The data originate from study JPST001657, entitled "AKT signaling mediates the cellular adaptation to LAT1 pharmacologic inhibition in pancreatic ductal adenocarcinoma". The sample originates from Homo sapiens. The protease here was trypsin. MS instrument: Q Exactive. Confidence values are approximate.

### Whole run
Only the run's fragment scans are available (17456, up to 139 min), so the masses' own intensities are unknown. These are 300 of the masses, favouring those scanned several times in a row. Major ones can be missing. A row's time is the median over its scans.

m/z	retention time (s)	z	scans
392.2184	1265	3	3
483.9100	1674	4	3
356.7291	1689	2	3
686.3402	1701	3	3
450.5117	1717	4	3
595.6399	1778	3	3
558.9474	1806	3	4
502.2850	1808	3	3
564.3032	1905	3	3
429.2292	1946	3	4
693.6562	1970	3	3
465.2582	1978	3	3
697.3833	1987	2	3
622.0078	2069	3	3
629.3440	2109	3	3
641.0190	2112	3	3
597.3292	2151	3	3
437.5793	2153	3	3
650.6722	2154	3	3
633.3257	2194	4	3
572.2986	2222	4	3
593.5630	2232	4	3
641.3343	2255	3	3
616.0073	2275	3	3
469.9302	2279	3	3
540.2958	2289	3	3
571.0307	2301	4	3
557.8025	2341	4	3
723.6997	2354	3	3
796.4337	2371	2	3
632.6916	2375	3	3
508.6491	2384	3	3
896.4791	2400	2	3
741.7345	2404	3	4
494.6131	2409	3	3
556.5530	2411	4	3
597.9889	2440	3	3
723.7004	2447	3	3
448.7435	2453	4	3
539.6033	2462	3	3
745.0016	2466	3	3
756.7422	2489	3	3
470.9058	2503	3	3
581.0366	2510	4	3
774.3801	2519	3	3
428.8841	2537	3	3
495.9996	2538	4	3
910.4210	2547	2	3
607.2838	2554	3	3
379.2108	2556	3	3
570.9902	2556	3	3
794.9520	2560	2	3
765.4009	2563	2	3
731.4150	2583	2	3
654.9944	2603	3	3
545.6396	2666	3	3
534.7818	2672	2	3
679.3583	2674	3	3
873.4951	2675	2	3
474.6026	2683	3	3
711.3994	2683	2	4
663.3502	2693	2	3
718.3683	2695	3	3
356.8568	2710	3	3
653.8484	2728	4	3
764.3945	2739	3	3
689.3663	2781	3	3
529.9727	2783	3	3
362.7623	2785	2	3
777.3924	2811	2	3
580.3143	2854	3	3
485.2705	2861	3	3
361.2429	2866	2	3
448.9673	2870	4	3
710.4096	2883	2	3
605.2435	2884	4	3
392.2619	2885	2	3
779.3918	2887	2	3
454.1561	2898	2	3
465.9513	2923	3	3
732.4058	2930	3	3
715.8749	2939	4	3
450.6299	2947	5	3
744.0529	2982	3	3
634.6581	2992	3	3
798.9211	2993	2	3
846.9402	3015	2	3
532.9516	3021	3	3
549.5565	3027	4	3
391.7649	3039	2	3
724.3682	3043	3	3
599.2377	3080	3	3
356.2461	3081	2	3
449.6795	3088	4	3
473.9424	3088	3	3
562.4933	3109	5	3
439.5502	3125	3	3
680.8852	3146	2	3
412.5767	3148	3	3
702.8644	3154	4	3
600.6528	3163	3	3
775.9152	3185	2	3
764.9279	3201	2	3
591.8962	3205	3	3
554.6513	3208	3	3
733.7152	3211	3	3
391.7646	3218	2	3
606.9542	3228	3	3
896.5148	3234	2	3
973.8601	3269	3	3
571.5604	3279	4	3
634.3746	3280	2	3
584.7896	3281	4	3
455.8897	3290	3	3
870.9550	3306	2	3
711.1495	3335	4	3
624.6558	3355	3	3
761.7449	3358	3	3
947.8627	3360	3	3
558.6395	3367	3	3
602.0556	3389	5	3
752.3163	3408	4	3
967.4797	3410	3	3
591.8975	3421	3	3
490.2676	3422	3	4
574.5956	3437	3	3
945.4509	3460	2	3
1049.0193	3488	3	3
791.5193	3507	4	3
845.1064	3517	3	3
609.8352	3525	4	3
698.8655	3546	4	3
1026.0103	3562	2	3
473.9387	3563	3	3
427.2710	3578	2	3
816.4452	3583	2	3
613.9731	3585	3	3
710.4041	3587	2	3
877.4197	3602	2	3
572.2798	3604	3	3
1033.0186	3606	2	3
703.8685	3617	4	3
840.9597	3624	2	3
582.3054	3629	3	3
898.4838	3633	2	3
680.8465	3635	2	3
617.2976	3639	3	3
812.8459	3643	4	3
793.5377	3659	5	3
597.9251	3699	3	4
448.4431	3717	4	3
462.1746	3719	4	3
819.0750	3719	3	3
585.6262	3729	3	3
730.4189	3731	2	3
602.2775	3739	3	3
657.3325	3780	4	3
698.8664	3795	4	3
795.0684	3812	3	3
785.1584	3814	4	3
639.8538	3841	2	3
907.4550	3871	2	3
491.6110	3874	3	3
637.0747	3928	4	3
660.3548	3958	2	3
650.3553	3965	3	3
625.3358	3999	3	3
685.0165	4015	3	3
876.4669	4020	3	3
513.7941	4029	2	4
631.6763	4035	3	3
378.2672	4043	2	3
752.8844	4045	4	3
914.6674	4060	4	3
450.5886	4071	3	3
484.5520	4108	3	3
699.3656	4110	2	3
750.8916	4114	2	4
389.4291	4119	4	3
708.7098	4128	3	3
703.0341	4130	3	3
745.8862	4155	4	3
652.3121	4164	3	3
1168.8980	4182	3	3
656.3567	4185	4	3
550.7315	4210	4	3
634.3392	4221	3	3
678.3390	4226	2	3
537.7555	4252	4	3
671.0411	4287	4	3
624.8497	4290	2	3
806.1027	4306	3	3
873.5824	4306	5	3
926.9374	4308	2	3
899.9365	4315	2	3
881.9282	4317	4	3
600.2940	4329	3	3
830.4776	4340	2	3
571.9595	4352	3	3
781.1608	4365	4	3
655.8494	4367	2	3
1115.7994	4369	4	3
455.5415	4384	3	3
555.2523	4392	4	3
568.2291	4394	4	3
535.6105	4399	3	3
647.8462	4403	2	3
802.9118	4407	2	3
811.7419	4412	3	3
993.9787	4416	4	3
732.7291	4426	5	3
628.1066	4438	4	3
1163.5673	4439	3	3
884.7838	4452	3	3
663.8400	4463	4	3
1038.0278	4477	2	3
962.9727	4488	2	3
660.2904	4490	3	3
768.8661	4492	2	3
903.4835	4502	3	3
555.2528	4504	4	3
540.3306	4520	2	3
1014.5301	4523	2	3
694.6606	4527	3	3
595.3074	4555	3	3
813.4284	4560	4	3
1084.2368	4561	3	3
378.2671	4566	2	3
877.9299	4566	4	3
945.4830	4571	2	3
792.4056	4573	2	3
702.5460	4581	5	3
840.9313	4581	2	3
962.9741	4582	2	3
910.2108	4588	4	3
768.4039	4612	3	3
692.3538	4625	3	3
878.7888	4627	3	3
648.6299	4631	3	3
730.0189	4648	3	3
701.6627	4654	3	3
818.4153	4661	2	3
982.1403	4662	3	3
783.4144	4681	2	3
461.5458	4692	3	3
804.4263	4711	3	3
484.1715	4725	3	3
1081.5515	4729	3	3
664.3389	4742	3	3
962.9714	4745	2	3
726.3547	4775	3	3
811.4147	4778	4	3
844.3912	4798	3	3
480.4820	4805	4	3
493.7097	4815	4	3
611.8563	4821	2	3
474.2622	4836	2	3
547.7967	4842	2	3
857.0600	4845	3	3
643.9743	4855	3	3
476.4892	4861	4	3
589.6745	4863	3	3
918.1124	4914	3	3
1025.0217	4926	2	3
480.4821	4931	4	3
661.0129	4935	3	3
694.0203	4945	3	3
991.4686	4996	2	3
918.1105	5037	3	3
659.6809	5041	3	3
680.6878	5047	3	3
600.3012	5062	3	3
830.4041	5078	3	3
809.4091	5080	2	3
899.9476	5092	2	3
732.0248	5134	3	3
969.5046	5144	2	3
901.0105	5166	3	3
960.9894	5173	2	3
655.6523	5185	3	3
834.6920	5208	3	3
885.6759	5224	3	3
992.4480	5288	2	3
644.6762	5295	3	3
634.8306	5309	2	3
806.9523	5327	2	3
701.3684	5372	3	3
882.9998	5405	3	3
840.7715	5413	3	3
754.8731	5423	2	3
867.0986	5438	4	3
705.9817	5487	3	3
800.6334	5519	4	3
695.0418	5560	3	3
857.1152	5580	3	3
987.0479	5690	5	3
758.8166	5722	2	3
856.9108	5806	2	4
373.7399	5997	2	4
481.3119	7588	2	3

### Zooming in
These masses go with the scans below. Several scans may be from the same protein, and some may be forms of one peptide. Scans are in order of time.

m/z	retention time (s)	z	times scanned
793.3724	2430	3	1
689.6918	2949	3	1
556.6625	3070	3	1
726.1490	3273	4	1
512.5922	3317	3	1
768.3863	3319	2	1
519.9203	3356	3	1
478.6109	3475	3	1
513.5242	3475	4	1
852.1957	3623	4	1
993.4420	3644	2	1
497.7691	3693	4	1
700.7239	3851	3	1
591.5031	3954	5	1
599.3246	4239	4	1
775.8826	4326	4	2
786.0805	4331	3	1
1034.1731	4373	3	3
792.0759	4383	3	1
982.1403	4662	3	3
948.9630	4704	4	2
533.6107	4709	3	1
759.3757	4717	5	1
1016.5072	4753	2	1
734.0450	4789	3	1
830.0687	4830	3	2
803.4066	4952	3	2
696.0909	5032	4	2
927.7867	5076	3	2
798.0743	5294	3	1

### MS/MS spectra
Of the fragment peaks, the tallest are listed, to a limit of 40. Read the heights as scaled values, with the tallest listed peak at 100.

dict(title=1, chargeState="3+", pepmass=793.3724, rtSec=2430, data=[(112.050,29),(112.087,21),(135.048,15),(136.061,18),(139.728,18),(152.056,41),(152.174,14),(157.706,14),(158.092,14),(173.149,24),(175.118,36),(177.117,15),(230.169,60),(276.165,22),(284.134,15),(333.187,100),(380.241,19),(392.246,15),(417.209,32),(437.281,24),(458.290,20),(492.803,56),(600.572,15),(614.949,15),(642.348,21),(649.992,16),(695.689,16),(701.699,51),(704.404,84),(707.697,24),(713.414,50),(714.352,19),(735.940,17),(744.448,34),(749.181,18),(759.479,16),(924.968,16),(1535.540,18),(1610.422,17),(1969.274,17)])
Top hit: no peptide assigned

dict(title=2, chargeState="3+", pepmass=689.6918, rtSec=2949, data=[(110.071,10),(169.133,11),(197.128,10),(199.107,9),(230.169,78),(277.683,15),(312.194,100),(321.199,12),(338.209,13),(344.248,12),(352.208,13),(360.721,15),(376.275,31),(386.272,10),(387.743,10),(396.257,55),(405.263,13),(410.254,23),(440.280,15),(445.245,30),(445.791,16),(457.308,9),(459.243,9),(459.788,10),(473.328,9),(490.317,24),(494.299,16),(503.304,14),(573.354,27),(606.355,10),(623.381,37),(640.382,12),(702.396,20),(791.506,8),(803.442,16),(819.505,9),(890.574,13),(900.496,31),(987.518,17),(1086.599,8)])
Top hit: (tmt)-RAPS(ph)PVVSPTEM(ox)NK(tmt) (90%)
Annotation: 312.19 (b4-98^2) | 230.17 (cleaved tag) | 623.38 (b4-98) | 900.50 (y6-64) | 376.28 (y1) | 573.35 (y3-64) | 490.32 (y2) | 410.25 (b6-98^2) | 702.40 (y4-64) | 803.44 (y5-64) | 277.68 (b3^2) | 440.28 (b2-17) | 360.72 (b5-98^2) | 503.30 (b8-98^2) | 169.13 (int PV-28) | 386.27 (b1) | 197.13 (int PV) | 459.79 (b7-98^2) | 459.24 (b6^2) | 819.51 (b6-98) | 199.11 (int PT) | 457.31 (b2) | 1086.60 (y8-64)

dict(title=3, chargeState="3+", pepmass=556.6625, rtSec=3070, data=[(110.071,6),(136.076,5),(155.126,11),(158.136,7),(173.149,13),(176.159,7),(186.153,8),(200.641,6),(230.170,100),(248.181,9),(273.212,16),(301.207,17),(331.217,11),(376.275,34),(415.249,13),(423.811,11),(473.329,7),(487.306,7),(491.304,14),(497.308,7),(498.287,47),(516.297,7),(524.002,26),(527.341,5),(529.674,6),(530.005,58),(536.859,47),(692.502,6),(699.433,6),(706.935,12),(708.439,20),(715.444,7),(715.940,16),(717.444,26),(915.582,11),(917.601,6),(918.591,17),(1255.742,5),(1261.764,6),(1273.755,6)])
Top hit: (tmt)-ANT(ph)PELK(tmt)K(tmt) (99%)
Annotation: 230.17 (cleaved tag) | 536.86 (y5^2) | 498.29 (b3-98) | 376.28 (y1) | 524.00 (precursor-98^3) | 301.21 (b1) | 273.21 (a1) | 415.25 (b2) | 423.81 (y3^2)

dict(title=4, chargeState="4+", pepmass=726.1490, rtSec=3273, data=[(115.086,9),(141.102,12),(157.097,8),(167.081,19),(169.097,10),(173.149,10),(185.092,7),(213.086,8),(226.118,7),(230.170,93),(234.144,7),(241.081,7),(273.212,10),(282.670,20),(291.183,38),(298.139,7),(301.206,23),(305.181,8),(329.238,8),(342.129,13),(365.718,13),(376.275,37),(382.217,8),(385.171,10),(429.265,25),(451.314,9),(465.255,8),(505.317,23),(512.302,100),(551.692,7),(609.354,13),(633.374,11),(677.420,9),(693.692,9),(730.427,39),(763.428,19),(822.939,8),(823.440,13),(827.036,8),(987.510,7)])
Top hit: unknown

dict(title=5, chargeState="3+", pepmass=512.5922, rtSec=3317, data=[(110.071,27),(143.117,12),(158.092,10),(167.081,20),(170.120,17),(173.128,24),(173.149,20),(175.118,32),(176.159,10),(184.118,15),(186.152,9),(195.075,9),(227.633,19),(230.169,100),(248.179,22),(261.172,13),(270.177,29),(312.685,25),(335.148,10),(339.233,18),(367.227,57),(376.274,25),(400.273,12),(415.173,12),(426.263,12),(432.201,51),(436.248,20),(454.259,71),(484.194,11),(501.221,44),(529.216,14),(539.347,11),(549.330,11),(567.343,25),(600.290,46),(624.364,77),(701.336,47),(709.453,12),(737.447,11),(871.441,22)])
Top hit: (tmt)-HSLGLTVS(ph)PC(cam)R (99%)
Annotation: 230.17 (cleaved tag) | 624.36 (b4) | 454.26 (b2) | 367.23 (b1) | 432.20 (y3) | 701.34 (y6-98) | 600.29 (y5-98) | 501.22 (y4-98) | 175.12 (y1) | 110.07 (imm H) | 312.69 (b4^2) | 567.34 (b3) | 871.44 (y8-98) | 436.25 (b2-18) | 227.63 (b2^2) | 339.23 (a1) | 184.12 (b1^2) | 415.17 (y3-17) | 709.45 (a5) | 426.26 (a2) | 737.45 (b5) | 539.35 (a3) | 549.33 (b3-18) | 335.15 (y2) | 158.09 (y1-17)

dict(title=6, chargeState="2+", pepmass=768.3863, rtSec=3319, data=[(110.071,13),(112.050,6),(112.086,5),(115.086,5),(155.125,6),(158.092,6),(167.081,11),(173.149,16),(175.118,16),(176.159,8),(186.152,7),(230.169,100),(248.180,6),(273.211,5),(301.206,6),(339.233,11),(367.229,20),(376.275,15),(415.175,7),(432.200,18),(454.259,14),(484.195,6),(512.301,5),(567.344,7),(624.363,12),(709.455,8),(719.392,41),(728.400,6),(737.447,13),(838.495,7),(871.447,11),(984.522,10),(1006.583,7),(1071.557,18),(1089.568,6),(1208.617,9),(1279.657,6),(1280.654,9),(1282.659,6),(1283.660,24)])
The same neutral mass as scan 5, at another charge and at about the same time. The peaks in common include scan 5's b1, b2, b3, b4, b5, y1 and y3.
Top hit: (tmt)-HSLGLTVS(ph)PC(cam)R (98%)
Annotation: 230.17 (cleaved tag) | 719.39 (precursor-98^2) | 367.23 (b1) | 432.20 (y3) | 1071.56 (y10-98) | 175.12 (y1) | 454.26 (b2) | 737.45 (b5) | 110.07 (imm H) | 624.36 (b4) | 339.23 (a1) | 871.45 (y8-98) | 984.52 (y9-98) | 709.46 (a5) | 415.18 (y3-17) | 1006.58 (b8-98) | 567.34 (b3) | 838.50 (b6) | 158.09 (y1-17) | 112.09 (imm R-17)

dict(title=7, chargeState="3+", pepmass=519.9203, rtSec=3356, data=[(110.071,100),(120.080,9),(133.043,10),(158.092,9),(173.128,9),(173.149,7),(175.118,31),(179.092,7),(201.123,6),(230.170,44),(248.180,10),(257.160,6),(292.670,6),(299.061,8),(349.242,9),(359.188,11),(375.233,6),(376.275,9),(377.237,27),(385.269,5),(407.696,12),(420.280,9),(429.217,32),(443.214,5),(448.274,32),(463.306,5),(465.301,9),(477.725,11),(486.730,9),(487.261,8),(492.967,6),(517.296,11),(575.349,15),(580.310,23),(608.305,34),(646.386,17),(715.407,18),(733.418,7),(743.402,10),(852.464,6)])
Top hit: (tmt)-FAC(cam)HS(ph)ASLTVR (99%)
Annotation: 110.07 (imm H) | 230.17 (cleaved tag) | 608.31 (b3) | 448.27 (b2) | 175.12 (y1) | 377.24 (b1) | 580.31 (a3) | 715.41 (y7-98) | 646.39 (y6) | 575.35 (y5) | 407.70 (b5-98^2) | 133.04 (imm C(cam)) | 120.08 (imm F) | 486.73 (b7-98^2) | 349.24 (a1) | 173.13 (int SL-28) | 158.09 (y1-17) | 420.28 (a2) | 487.26 (precursor-98^3) | 375.23 (y3) | 852.46 (y8-98) | 201.12 (int SL) | 257.16 (y2-17) | 443.21 (b6-98^2)

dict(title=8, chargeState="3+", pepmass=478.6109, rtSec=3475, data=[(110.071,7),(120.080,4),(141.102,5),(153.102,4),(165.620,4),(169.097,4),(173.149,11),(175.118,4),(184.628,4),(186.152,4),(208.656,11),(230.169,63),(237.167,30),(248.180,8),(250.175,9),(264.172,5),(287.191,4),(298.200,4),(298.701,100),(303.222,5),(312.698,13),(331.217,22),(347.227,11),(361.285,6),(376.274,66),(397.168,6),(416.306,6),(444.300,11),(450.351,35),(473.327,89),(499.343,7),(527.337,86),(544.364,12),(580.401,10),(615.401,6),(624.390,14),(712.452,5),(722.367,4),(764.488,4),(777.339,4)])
Top hit: (tmt)-TIT(ph)PPAAPK(tmt) (99%)
Annotation: 473.33 (y2) | 527.34 (b3-98) | 376.27 (y1) | 230.17 (cleaved tag) | 237.17 (y2^2) | 331.22 (b1) | 624.39 (b4-98) | 544.36 (y3) | 444.30 (b2) | 615.40 (y4) | 416.31 (a2) | 303.22 (a1) | 264.17 (y3-17^2) | 141.10 (int PA-28) | 712.45 (y5) | 169.10 (int PA) | 722.37 (b4)

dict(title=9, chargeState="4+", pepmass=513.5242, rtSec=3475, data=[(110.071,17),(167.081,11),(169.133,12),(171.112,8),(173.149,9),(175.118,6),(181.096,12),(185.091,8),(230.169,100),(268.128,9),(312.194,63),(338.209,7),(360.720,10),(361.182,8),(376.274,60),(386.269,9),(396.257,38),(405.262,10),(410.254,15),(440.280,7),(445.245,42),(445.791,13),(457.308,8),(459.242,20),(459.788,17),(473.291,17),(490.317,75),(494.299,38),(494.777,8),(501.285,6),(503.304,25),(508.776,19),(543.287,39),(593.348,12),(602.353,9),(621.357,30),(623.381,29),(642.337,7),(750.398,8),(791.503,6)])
Against scan 2, the neutral mass is about 15.99 Da lighter. Recurring here: scan 2's b1, b2, b6^2, y1 and y2.
Top hit: (tmt)-RAPS(ph)PVVSPTEMNK(tmt) (99%)
Annotation: 230.17 (cleaved tag) | 490.32 (y2) | 312.19 (b4-98^2) | 376.27 (y1) | 543.29 (b8-18^2) | 621.36 (y3) | 623.38 (b4-98) | 503.30 (b8-98^2) | 459.24 (b6^2) | 508.78 (b7^2) | 473.29 (y2-17) | 459.79 (b7-98^2) | 410.25 (b6-98^2) | 167.08 (int SP-18) | 360.72 (b5-98^2) | 602.35 (b10-98^2) | 386.27 (b1) | 457.31 (b2) | 361.18 (b4^2) | 750.40 (y4) | 185.09 (int SP) | 642.34 (b10-18^2) | 440.28 (b2-17)

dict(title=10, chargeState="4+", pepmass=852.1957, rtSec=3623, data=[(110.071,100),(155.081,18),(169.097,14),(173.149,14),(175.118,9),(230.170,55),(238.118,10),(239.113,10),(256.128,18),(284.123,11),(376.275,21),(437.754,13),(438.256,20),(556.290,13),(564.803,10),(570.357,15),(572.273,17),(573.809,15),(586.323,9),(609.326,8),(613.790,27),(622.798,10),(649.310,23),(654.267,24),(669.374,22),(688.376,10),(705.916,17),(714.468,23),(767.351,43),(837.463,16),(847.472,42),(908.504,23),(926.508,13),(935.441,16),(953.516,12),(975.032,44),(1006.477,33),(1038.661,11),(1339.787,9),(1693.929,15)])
Top hit: (tmt)-S(ph)AGELPAAHTAAAPGTPGEAAETPARPGLAK(tmt) (99%)
Annotation: 110.07 (imm H) | 230.17 (cleaved tag) | 975.03 (y18^2) | 767.35 (b5) | 847.47 (y15^2) | 1006.48 (b8) | 613.79 (b10-18^2) | 654.27 (b4) | 649.31 (b11-18^2) | 908.50 (b8-98) | 714.47 (y5) | 669.37 (b5-98) | 376.28 (y1) | 155.08 (int PG) | 256.13 (int PGT) | 572.27 (b9^2) | 705.92 (y12^2) | 935.44 (b7) | 837.46 (b7-98) | 1693.93 (y15) | 573.81 (b10-98^2) | 570.36 (y9^2) | 169.10 (int PA) | 926.51 (y17^2) | 556.29 (b4-98) | 284.12 (int PGE) | 1038.66 (y8) | 622.80 (b10^2) | 239.11 (int HT) | 238.12 (int PGT-18) | 1339.79 (y11) | 609.33 (b11-98^2)

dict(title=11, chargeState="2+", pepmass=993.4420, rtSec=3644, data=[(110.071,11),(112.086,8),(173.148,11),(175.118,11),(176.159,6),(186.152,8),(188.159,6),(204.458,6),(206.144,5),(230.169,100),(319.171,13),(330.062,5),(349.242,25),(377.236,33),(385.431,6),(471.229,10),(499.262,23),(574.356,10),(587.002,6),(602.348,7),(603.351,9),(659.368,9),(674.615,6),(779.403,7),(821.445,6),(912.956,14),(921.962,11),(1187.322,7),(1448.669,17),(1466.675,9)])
Top hit: (tmt)-FPQGPPSQM(ox)GS(ph)PMGSR (55%); (tmt)-FPQGPPS(ph)QM(ox)GSPMGSR (20%); (tmt)-FPQGPPS(ph)QMGSPM(ox)GSR (10%)
Annotation, assuming the first: 230.17 (cleaved tag) | 377.24 (b1) | 349.24 (a1) | 319.17 (y3) | 175.12 (y1) | 574.36 (a3) | 659.37 (b4) | 112.09 (imm R-17) | 602.35 (b3)

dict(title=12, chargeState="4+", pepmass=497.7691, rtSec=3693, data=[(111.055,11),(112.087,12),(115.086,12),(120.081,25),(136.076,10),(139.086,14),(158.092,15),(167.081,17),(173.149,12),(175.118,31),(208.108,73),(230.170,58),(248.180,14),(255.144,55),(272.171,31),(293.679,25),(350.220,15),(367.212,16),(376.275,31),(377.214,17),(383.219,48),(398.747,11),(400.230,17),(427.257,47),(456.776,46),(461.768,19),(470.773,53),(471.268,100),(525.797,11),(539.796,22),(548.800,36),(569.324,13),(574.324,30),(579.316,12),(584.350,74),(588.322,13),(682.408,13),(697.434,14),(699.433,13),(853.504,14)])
Top hit: (tmt)-RAELPGSSS(ph)PLLAQPR (75%); (tmt)-RAELPGSS(ph)SPLLAQPR (10%); (tmt)-RAELPGS(ph)SSPLLAQPR (10%)
Annotation, assuming the first: 471.27 (y4) | 584.35 (y5) | 230.17 (cleaved tag) | 255.14 (y2-17) | 470.77 (b7^2) | 427.26 (b6^2) | 548.80 (b9-98^2) | 272.17 (y2) | 175.12 (y1) | 293.68 (b3^2) | 461.77 (b7-18^2) | 400.23 (y3) | 350.22 (b4^2) | 158.09 (y1-17) | 697.43 (y6) | 853.50 (b6) | 699.43 (b4) | 569.32 (b3-17) | 682.41 (b4-17) | 112.09 (imm R-17) | 398.75 (b5^2)

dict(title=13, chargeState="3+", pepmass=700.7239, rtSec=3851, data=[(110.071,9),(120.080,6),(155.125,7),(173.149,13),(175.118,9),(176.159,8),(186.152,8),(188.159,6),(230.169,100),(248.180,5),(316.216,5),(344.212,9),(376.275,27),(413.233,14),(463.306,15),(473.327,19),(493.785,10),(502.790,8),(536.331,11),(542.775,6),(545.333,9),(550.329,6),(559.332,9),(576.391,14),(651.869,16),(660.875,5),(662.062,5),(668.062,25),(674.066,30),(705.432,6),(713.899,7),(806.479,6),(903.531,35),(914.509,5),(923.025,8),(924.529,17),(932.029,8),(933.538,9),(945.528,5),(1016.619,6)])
Top hit: (tmt)-NS(ph)SEK(tmt)LPTELSK(tmt) (85%); (tmt)-NSS(ph)EK(tmt)LPTELSK(tmt) (15%)
Annotation, assuming the first: 230.17 (cleaved tag) | 903.53 (y6) | 376.28 (y1) | 668.06 (precursor-98^3) | 463.31 (y2) | 576.39 (y3) | 413.23 (b2-98) | 493.79 (b5-98^2) | 344.21 (b1) | 713.90 (b9-98^2) | 806.48 (y5) | 705.43 (y4) | 542.78 (b5^2) | 550.33 (b6-98^2) | 1016.62 (y7) | 316.22 (a1)

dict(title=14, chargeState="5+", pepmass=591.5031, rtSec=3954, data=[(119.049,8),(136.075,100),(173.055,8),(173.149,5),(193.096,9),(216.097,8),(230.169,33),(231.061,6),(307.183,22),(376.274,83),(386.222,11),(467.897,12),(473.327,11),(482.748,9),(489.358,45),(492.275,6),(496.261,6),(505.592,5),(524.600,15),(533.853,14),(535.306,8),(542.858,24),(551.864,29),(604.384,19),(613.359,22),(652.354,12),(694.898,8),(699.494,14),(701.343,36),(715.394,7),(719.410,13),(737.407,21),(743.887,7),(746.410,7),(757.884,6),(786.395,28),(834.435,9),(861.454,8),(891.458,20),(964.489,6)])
Top hit: (tmt)-RGTS(ph)PRPPEGGLGYSQLGDDDLK(tmt) (90%); (tmt)-RGT(ph)SPRPPEGGLGYSQLGDDDLK(tmt) (5%)
Annotation, assuming the first: 136.08 (imm Y) | 376.27 (y1) | 489.36 (y2) | 701.34 (b11^2) | 230.17 (cleaved tag) | 786.40 (b13^2) | 613.36 (b4-98) | 307.18 (b4-98^2) | 737.41 (b13-98^2) | 891.46 (y6) | 604.38 (y3) | 524.60 (b13^3) | 719.41 (y4) | 652.35 (b11-98^2) | 467.90 (b11^3) | 834.44 (y5) | 482.75 (b6^2) | 216.10 (int SQ) | 173.06 (int GD) | 757.88 (b12^2) | 231.06 (int DD) | 964.49 (b6) | 505.59 (b12^3)

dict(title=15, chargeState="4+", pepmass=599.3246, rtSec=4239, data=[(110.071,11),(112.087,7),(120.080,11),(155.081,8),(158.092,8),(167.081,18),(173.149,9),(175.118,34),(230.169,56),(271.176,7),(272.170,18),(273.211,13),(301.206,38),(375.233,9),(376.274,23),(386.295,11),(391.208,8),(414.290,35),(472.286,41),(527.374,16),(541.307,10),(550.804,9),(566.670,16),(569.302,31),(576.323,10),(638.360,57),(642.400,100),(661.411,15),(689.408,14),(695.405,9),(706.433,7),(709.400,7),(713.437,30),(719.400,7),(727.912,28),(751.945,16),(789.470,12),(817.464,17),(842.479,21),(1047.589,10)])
Top hit: (tmt)-AILDAEPGPRPALQPS(ph)PSIR (99%)
Annotation: 642.40 (b4) | 638.36 (y6-98) | 230.17 (cleaved tag) | 472.29 (y4) | 301.21 (b1) | 414.29 (b2) | 175.12 (y1) | 713.44 (b5) | 727.91 (y14-98^2) | 842.48 (b6) | 527.37 (b3) | 273.21 (a1) | 386.30 (a2) | 541.31 (y5-98) | 1047.59 (y10-98) | 576.32 (int PGPRPA) | 375.23 (y3) | 158.09 (y1-17) | 155.08 (int PG) | 112.09 (imm R-17) | 271.18 (y2-17) | 709.40 (b12^2)

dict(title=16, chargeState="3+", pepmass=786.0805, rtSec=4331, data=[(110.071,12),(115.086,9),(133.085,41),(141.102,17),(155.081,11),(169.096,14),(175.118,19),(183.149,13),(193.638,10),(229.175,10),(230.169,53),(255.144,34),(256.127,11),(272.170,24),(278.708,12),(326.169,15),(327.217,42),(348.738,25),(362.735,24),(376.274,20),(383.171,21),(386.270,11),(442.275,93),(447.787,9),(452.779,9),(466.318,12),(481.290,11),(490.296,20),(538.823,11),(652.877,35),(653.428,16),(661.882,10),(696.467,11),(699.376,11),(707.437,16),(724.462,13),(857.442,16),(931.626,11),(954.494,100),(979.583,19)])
Top hit: (tmt)-RVVS(ph)APTGPLDPASAADGLPR (85%); other (15%)
Annotation: 954.49 (y10) | 442.28 (y4) | 230.17 (cleaved tag) | 327.22 (b4-98^2) | 652.88 (b11-98^2) | 255.14 (y2-17) | 272.17 (y2) | 362.74 (b5-98^2) | 490.30 (b8-98^2) | 175.12 (y1) | 979.58 (b8-98) | 141.10 (int AP-28) | 857.44 (y9) | 653.43 (b4-98) | 326.17 (int PLD) | 169.10 (int AP) | 724.46 (b5-98) | 155.08 (int GP) | 538.82 (b9-98^2) | 256.13 (int PTG) | 386.27 (b1) | 699.38 (y7) | 193.64 (b1^2)

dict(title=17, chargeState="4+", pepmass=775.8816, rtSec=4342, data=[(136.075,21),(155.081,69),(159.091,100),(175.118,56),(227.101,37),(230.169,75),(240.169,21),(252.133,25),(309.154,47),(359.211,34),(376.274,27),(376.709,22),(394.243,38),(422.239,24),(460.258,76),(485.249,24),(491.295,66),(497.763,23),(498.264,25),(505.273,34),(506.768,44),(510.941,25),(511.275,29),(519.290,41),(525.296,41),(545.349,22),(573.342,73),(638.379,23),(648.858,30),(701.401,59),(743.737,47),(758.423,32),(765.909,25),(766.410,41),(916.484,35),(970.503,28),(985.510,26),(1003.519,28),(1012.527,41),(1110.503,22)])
Top hit: (tmt)-ETIQGTGSWGPEPPGPGIPPAYS(ph)SPRR (65%); (tmt)-ETIQGTGSWGPEPPGPGIPPAYSS(ph)PRR (25%)
Annotation, assuming the first: 159.09 (imm W) | 460.26 (b2) | 230.17 (cleaved tag) | 573.34 (b3) | 155.08 (int GP) | 701.40 (b4) | 175.12 (y1) | 309.15 (int PGPG) | 506.77 (y9-98^2) | 766.41 (y15-98^2 13C) | 1012.53 (y9-98) | 519.29 (int PPGPGI) | 227.10 (int PE) | 916.48 (b7) | 359.21 (b1) | 758.42 (b5) | 1003.52 (b8) | 985.51 (b8-18) | 765.91 (y15-98^2) | 252.13 (int PPG) | 422.24 (int PGPGI) | 1110.50 (y9) | 545.35 (a3) | 136.08 (imm Y)

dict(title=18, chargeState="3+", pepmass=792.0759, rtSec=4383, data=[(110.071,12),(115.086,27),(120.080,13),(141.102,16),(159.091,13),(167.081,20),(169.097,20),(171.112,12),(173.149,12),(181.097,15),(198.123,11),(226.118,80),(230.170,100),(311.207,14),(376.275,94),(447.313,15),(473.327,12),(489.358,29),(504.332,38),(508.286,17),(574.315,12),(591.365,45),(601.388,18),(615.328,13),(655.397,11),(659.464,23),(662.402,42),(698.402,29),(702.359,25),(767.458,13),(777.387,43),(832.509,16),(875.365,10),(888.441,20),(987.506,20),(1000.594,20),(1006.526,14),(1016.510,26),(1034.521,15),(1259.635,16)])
Top hit: (tmt)-EQQSWVISPPQPS(ph)PQK(tmt) (75%); (tmt)-EQQSWVIS(ph)PPQPSPQK(tmt) (20%)
Annotation, assuming the first: 230.17 (cleaved tag) | 376.28 (y1) | 504.33 (y2) | 702.36 (b4) | 987.51 (b6) | 888.44 (b5) | 601.39 (y3) | 615.33 (b3) | 159.09 (imm W) | 767.46 (y5-98)

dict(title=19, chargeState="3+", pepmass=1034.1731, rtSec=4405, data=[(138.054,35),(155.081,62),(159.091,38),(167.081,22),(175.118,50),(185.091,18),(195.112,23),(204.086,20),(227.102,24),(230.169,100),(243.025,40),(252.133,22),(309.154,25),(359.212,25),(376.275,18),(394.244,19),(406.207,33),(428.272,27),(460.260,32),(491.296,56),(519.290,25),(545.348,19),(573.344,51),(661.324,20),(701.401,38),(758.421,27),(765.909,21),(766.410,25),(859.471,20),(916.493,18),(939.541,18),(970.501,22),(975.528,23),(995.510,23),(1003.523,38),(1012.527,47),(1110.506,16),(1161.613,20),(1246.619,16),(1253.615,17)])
Top hit: (tmt)-ETIQGTGSWGPEPPGPGIPPAYSS(ph)PRR (75%); (tmt)-ETIQGTGSWGPEPPGPGIPPAYS(ph)SPRR (25%)
Annotation, assuming the first: 230.17 (cleaved tag) | 155.08 (int GP) | 573.34 (b3) | 175.12 (y1) | 1012.53 (y9-98) | 159.09 (imm W) | 1003.52 (b8) | 701.40 (b4) | 406.21 (int PPGPG) | 460.26 (b2) | 428.27 (y3) | 758.42 (b5) | 359.21 (b1) | 519.29 (int PPGPGI) | 766.41 (y15-98^2 13C) | 309.15 (int PGPG) | 227.10 (int PE) | 195.11 (int PP) | 975.53 (a8) | 252.13 (int PPG) | 765.91 (y15-98^2) | 859.47 (b6) | 545.35 (a3) | 916.49 (b7) | 1246.62 (b10) | 1110.51 (y9)

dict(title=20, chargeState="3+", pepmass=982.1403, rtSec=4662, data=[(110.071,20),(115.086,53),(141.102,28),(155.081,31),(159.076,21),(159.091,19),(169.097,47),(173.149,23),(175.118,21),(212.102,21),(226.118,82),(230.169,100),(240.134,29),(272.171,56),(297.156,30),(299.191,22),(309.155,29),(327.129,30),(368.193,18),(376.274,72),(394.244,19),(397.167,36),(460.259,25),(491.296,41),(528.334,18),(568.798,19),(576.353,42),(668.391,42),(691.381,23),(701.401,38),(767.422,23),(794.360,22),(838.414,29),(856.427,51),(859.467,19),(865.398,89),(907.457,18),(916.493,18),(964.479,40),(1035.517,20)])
Top hit: (tmt)-ETIQGTGSWGPEPPGPGIPPAYSS(ph)PR (70%); (tmt)-ETIQGTGSWGPEPPGPGIPPAYS(ph)SPR (15%); other (15%)
Annotation, assuming the first: 230.17 (cleaved tag) | 272.17 (y2) | 856.43 (y8-98) | 701.40 (b4) | 460.26 (b2) | 175.12 (y1) | 159.09 (imm W) | 859.47 (b6) | 916.49 (b7)

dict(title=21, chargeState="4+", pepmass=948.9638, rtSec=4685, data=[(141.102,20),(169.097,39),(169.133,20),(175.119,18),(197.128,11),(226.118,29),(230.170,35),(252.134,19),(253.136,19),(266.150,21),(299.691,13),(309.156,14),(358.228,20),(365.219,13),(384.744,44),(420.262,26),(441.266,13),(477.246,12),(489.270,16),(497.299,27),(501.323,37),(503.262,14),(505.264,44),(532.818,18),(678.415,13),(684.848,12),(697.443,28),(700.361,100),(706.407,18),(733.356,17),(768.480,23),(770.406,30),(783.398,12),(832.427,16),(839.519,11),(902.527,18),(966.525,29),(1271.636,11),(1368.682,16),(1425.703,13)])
Top hit: (tmt)-GAM(ox)PPAPVPAGTPAPPGPATM(ox)MPDGTLGLT(ph)PPTTER (55%); other (45%)
Annotation: 700.36 (y6) | 505.26 (b3) | 230.17 (cleaved tag) | 770.41 (b6) | 226.12 (int PAG) | 966.53 (b8) | 266.15 (int PPA) | 358.23 (b2) | 252.13 (int PPG) | 902.53 (b8-64) | 706.41 (b6-64) | 175.12 (y1) | 441.27 (b3-64) | 365.22 (int PAPV) | 783.40 (y7-98)

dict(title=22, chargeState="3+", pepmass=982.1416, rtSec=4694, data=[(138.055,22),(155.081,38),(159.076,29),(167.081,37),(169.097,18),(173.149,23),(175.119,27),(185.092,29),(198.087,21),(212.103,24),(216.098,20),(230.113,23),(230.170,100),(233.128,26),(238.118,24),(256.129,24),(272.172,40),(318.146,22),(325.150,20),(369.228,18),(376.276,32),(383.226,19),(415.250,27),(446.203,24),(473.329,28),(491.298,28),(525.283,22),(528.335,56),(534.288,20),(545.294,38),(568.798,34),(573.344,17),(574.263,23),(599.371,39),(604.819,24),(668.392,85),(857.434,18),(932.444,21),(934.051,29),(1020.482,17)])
Top hit: (tmt)-ETIQGTGSWGPEPPGPGIPPAY(ph)SSPR (30%); (tmt)-ETIQGTGSWGPEPPGPGIPPAYSS(ph)PR (10%); (tmt)-ETIQGT(ph)GSWGPEPPGPGIPPAYSSPR (10%); other (50%)
Annotation, assuming the first: 230.17 (cleaved tag) | 272.17 (y2) | 175.12 (y1) | 573.34 (b3)

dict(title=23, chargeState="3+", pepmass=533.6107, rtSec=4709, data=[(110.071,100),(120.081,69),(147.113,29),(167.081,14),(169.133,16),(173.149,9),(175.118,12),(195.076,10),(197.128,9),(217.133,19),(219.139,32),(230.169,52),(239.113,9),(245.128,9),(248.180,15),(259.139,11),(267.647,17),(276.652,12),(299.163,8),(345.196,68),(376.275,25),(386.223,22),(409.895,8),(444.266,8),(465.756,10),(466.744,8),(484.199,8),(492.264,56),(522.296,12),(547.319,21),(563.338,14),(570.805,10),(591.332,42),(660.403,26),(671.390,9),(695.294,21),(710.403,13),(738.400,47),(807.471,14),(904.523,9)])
Top hit: (tmt)-SS(ph)PNPFITGLTR (75%); (tmt)-S(ph)SPNPFITGLTR (25%)
Annotation, assuming the first: 120.08 (imm F) | 230.17 (cleaved tag) | 660.40 (y6) | 386.22 (b2-98) | 695.29 (b4) | 547.32 (y5) | 807.47 (y7) | 175.12 (y1) | 259.14 (y2-17) | 904.52 (y8) | 484.20 (b2)

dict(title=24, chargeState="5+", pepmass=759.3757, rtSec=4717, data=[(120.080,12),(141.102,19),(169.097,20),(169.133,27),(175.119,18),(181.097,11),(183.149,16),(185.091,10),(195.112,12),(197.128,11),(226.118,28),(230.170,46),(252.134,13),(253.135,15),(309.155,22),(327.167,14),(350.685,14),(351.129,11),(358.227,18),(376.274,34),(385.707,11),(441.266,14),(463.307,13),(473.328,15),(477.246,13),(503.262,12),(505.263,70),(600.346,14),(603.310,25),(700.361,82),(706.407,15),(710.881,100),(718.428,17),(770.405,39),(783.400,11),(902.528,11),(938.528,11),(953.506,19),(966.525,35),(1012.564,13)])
Top hit: (tmt)-GAM(ox)PPAPVPAGTPAPPGPATM(ox)MPDGTLGLT(ph)PPTTER (90%)
Annotation: 700.36 (y6) | 505.26 (b3) | 230.17 (cleaved tag) | 770.41 (b6) | 966.53 (b8) | 226.12 (int PAG) | 603.31 (y5) | 953.51 (y9-98) | 175.12 (y1) | 358.23 (b2) | 706.41 (b6-64) | 441.27 (b3-64) | 350.69 (y6^2) | 327.17 (int PAGT) | 252.13 (int PPG) | 783.40 (y7-98) | 938.53 (a8) | 902.53 (b8-64)

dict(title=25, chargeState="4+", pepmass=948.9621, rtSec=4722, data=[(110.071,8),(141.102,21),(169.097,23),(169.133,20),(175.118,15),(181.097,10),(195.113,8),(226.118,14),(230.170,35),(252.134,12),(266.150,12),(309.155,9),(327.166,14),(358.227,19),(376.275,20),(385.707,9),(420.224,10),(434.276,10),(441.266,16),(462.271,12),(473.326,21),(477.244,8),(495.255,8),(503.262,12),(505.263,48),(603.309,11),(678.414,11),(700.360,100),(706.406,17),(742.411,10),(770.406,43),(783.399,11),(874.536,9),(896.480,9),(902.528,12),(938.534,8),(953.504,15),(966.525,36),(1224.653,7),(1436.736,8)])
Same neutral mass as scan 24, at another charge and at about the same time. The peaks in common include that scan's b2, b3, b6, b8, y1, y5 and y6.
Top hit: (tmt)-GAM(ox)PPAPVPAGTPAPPGPATM(ox)MPDGTLGLT(ph)PPTTER (90%)
Annotation: 700.36 (y6) | 505.26 (b3) | 770.41 (b6) | 966.53 (b8) | 230.17 (cleaved tag) | 169.10 (int PA) | 141.10 (int PA-28) | 358.23 (b2) | 706.41 (b6-64) | 441.27 (b3-64) | 953.50 (y9-98) | 175.12 (y1) | 226.12 (int PAG) | 327.17 (int PAGT) | 266.15 (int PPA) | 252.13 (int PPG) | 462.27 (int PPAPV) | 902.53 (b8-64) | 603.31 (y5) | 783.40 (y7-98) | 420.22 (int PAPPG) | 742.41 (a6) | 896.48 (y8-98) | 1436.74 (y14-98) | 195.11 (int PP) | 938.53 (a8) | 495.26 (int PAGTPA) | 1224.65 (y12-98)

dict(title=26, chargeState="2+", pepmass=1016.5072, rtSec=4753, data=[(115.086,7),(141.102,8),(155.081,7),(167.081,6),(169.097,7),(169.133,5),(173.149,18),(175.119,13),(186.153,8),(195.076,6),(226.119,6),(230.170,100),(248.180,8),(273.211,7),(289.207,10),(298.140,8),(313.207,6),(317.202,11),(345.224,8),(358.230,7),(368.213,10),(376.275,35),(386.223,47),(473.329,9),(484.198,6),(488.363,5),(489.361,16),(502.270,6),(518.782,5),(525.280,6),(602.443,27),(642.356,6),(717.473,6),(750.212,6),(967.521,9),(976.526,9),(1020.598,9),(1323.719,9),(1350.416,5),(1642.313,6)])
Top hit: (tmt)-SS(ph)PQSTDTAMDLLK(tmt) (98%)
Annotation: 230.17 (cleaved tag) | 386.22 (b2-98) | 376.28 (y1) | 602.44 (y3) | 489.36 (y2) | 317.20 (b1) | 289.21 (a1) | 967.52 (precursor-98^2) | 1323.72 (y10) | 1020.60 (y7) | 717.47 (y4) | 484.20 (b2)

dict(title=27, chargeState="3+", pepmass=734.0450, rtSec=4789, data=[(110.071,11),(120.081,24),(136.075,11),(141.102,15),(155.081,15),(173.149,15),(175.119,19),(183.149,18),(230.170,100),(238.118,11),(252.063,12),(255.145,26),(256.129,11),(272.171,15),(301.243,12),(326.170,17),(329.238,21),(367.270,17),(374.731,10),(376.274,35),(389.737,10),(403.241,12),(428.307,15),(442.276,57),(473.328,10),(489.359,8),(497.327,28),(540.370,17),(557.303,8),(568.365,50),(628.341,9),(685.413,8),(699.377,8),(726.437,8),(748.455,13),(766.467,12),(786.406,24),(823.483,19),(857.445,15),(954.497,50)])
Compared with scan 16, the neutral mass is about 156.11 Da lighter. Recurring here: that scan's y1, y2, y4, y7, y9 and y10.
Top hit: (tmt)-VVS(ph)APTGPLDPASAADGLPR (95%)
Annotation: 230.17 (cleaved tag) | 442.28 (y4) | 954.50 (y10) | 568.37 (b4-98) | 497.33 (b3-98) | 255.15 (y2-17) | 786.41 (y8) | 329.24 (b1) | 823.48 (b7-98) | 175.12 (y1) | 326.17 (int PLD) | 428.31 (b2) | 155.08 (int GP) | 857.45 (y9) | 272.17 (y2) | 766.47 (b6-98) | 301.24 (a1) | 256.13 (int PTG) | 238.12 (int PTG-18) | 628.34 (y6) | 699.38 (y7) | 557.30 (y5)

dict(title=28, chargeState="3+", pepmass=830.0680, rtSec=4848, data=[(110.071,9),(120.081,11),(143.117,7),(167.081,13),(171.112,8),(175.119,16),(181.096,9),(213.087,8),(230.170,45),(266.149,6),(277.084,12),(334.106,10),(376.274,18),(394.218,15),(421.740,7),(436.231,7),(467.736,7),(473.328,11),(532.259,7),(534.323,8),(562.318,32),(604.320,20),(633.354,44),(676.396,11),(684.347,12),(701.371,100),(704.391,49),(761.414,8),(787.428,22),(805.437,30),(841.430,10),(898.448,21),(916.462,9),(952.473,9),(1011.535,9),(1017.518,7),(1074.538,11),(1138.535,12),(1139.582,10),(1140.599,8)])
Top hit: (tmt)-FGQAATM(ox)EGIGAIGGT(ph)PPAFNR (99%)
Annotation: 701.37 (y6) | 704.39 (b5) | 230.17 (cleaved tag) | 633.35 (b4) | 562.32 (b3) | 805.44 (b6) | 787.43 (b6-18) | 898.45 (y9-98) | 604.32 (y5) | 175.12 (y1) | 1138.54 (b9) | 684.35 (y6-17) | 277.08 (int M(ox)E) | 676.40 (a5) | 120.08 (imm F) | 1074.54 (b9-64) | 841.43 (y8-98) | 1139.58 (y12-98) | 334.11 (int M(ox)EG) | 952.47 (b7) | 1011.54 (y10-98) | 171.11 (int GI) | 534.32 (a3) | 1017.52 (b8-64) | 436.23 (y3) | 143.12 (int GI-28) | 266.15 (int PPA)

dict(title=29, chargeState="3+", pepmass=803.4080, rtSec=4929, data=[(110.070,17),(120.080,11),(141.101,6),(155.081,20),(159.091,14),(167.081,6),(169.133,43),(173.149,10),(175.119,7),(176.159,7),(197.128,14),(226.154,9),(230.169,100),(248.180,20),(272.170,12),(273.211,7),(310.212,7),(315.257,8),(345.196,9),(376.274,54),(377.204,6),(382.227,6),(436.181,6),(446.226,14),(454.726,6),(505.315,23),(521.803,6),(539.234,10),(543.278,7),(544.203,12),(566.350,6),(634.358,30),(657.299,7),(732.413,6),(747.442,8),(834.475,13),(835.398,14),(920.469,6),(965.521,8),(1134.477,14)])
Top hit: (tmt)-M(ox)S(ph)PPPGNAGPVIMSIEEK(tmt) (99%)
Annotation: 230.17 (cleaved tag) | 376.27 (y1) | 634.36 (y3) | 505.32 (y2) | 446.23 (b2-98) | 1134.48 (b9) | 834.48 (y5) | 544.20 (b2) | 965.52 (y6) | 747.44 (y4) | 543.28 (b3-98) | 310.21 (int PVI) | 377.20 (b1)

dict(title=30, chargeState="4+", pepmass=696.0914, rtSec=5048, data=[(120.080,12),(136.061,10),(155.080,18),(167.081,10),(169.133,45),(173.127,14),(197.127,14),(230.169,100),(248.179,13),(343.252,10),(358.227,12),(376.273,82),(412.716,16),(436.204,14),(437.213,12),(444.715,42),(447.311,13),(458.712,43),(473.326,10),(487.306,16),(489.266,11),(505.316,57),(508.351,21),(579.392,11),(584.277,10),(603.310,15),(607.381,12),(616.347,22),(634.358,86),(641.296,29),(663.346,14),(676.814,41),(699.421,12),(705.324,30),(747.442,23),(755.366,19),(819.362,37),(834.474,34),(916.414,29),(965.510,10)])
Compared with scan 29, the neutral mass is about 373.13 Da heavier. Shared peaks include scan 29's y1, y2, y3, y4, y5 and y6.
Top hit: (tmt)-QMNM(ox)S(ph)PPPGNAGPVIMSIEEK(tmt) (99%)
Annotation: 230.17 (cleaved tag) | 634.36 (y3) | 376.27 (y1) | 505.32 (y2) | 169.13 (int PV-28) | 819.36 (b5-98) | 834.47 (y5) | 916.41 (b6-98) | 747.44 (y4) | 616.35 (y3-18) | 155.08 (int PG) | 487.31 (y2-18) | 603.31 (b3) | 197.13 (int PV) | 358.23 (b1) | 437.21 (int PPGNA) | 489.27 (b2) | 965.51 (y6)

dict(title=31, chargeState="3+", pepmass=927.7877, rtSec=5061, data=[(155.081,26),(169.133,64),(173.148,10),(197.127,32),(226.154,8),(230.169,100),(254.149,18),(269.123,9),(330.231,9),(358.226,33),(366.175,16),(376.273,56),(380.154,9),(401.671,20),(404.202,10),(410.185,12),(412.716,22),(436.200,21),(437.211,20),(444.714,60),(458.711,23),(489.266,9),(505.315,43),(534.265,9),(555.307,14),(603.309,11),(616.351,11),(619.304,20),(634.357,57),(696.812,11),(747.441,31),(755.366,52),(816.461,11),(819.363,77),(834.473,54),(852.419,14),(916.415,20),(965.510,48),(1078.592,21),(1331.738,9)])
The same neutral mass as scan 30, at another charge and at about the same time. Recurring here: that scan's b2, b3, y1, y2, y3, y4, y5 and y6.
Top hit: (tmt)-QMNM(ox)S(ph)PPPGNAGPVIMSIEEK(tmt) (85%); (tmt)-QM(ox)NMS(ph)PPPGNAGPVIMSIEEK(tmt) (10%)
Annotation, assuming the first: 230.17 (cleaved tag) | 819.36 (b5-98) | 169.13 (int PV-28) | 634.36 (y3) | 376.27 (y1) | 834.47 (y5) | 965.51 (y6) | 505.32 (y2) | 358.23 (b1) | 197.13 (int PV) | 747.44 (y4) | 155.08 (int PG) | 1078.59 (y7) | 437.21 (int PPGNA) | 916.42 (b6-98) | 254.15 (int GPV) | 366.18 (int PPGN) | 616.35 (y3-18) | 603.31 (b3) | 816.46 (y5-18) | 534.27 (int PPPGNA) | 330.23 (a1) | 269.12 (int PGN) | 1331.74 (y10) | 489.27 (b2)

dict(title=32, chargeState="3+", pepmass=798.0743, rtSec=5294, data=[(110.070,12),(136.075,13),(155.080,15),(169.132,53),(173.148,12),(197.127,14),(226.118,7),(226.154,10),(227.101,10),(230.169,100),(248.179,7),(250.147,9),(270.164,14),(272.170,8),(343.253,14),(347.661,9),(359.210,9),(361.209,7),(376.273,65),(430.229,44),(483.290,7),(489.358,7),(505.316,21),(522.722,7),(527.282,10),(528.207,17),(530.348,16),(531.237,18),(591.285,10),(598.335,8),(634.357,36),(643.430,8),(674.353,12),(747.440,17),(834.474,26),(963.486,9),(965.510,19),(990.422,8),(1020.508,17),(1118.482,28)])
Relative to scan 29, the neutral mass is about 16.00 Da lighter. Recurring here: scan 29's y1, y2, y3, y4, y5 and y6. Shifted by that mass: scan 29's b1 to 361.21, b2 to 528.21, b9 to 1118.48.
Top hit: (tmt)-MS(ph)PPPGNAGPVIMSIEEK(tmt) (99%)
Annotation: 230.17 (cleaved tag) | 376.27 (y1) | 169.13 (int PV-28) | 430.23 (b2-98) | 634.36 (y3) | 1118.48 (b9) | 834.47 (y5) | 505.32 (y2) | 965.51 (y6) | 1020.51 (b9-98) | 747.44 (y4) | 528.21 (b2) | 155.08 (int PG) | 197.13 (int PV) | 527.28 (b3-98) | 963.49 (b8-98) | 990.42 (b7) | 226.12 (int AGP) | 361.21 (b1)

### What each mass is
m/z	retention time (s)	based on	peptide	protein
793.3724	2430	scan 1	unlabelled	-
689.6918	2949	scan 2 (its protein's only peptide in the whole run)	(tmt)-RAPS(ph)PVVSPTEM(ox)NK(tmt)	SHANK2 (rests on one peptide)
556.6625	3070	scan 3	(tmt)-ANT(ph)PELK(tmt)K(tmt)	ECT2
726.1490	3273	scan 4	unlabelled	-
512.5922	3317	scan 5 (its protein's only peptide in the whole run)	(tmt)-HSLGLTVS(ph)PC(cam)R	C14orf93 (rests on one peptide)
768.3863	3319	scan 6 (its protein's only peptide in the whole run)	(tmt)-HSLGLTVS(ph)PC(cam)R	C14orf93 (rests on one peptide)
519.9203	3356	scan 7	(tmt)-FAC(cam)HS(ph)ASLTVR	NONO
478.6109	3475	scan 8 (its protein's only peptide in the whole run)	(tmt)-TIT(ph)PPAAPK(tmt)	PHF21A (rests on one peptide)
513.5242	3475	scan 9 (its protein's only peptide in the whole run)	(tmt)-RAPS(ph)PVVSPTEMNK(tmt)	SHANK2 (rests on one peptide)
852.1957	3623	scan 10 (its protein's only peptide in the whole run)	(tmt)-S(ph)AGELPAAHTAAAPGTPGEAAETPARPGLAK(tmt)	SH2B3 (rests on one peptide)
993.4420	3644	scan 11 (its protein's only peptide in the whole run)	(tmt)-FPQGPPSQM(ox)GS(ph)PMGSR (site uncertain)	PSPC1 (rests on one peptide)
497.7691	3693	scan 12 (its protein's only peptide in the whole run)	(tmt)-RAELPGSSS(ph)PLLAQPR (site uncertain)	ARHGAP39 (rests on one peptide)
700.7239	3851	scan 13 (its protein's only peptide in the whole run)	(tmt)-NS(ph)SEK(tmt)LPTELSK(tmt) (site uncertain)	COIL (rests on one peptide)
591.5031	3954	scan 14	(tmt)-RGTS(ph)PRPPEGGLGYSQLGDDDLK(tmt) (site uncertain)	CDK11A (or a close relative)
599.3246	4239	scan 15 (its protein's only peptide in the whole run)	(tmt)-AILDAEPGPRPALQPS(ph)PSIR	TBC1D10A (rests on one peptide)
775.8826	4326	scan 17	(tmt)-ETIQGTGSWGPEPPGPGIPPAYS(ph)SPRR (site uncertain)	SENP3
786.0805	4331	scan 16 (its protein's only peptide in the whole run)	(tmt)-RVVS(ph)APTGPLDPASAADGLPR	SEMA6B (rests on one peptide)
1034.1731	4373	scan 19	(tmt)-ETIQGTGSWGPEPPGPGIPPAYSS(ph)PRR (site uncertain)	SENP3
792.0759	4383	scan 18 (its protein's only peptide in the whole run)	(tmt)-EQQSWVISPPQPS(ph)PQK(tmt) (site uncertain)	CAMSAP2 (rests on one peptide)
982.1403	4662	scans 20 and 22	(tmt)-ETIQGTGSWGPEPPGPGIPPAYSS(ph)PR (site uncertain)	SENP3
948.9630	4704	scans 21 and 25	(tmt)-GAM(ox)PPAPVPAGTPAPPGPATM(ox)MPDGTLGLT(ph)PPTTER	NONO
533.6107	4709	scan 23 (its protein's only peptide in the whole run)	(tmt)-SS(ph)PNPFITGLTR (site uncertain)	SYNJ1 (rests on one peptide)
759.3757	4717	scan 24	(tmt)-GAM(ox)PPAPVPAGTPAPPGPATM(ox)MPDGTLGLT(ph)PPTTER	NONO
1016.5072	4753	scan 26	(tmt)-SS(ph)PQSTDTAMDLLK(tmt)	HMGXB4
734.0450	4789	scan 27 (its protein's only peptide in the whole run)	(tmt)-VVS(ph)APTGPLDPASAADGLPR	SEMA6B (rests on one peptide)
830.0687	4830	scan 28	(tmt)-FGQAATM(ox)EGIGAIGGT(ph)PPAFNR	NONO
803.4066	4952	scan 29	(tmt)-M(ox)S(ph)PPPGNAGPVIMSIEEK(tmt)	PABPN1 (or a close relative)
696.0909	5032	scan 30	(tmt)-QMNM(ox)S(ph)PPPGNAGPVIMSIEEK(tmt)	PABPN1 (or a close relative)
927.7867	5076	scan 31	(tmt)-QMNM(ox)S(ph)PPPGNAGPVIMSIEEK(tmt) (site uncertain)	PABPN1 (or a close relative)
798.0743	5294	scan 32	(tmt)-MS(ph)PPPGNAGPVIMSIEEK(tmt)	PABPN1 (or a close relative)

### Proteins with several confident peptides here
- Scans 7, 24, 25 and 28: 3 peptides of Non-POU domain-containing octamer-binding protein (NONO, Q15233). These scans cover residues 143-153 and 399-456 of its 471 residues. Scan 21 may belong here too.
- Scans 16 and 27: 2 peptides of Semaphorin-6B (SEMA6B, Q9H3T3). These scans cover residues 799-819 of its 888 residues.
- Scans 17, 19 and 20: 2 peptides of Sentrin-specific protease 3 (SENP3, Q9H4L4). These scans cover residues 3-29 of its 574 residues. Scan 22 may belong here too.
- Scans 29, 30, 31 and 32: 2 peptides of Polyadenylate-binding protein 2 (PABPN1, Q86U42). These scans cover residues 146-166 of its 306 residues. Each could also come from a close relative.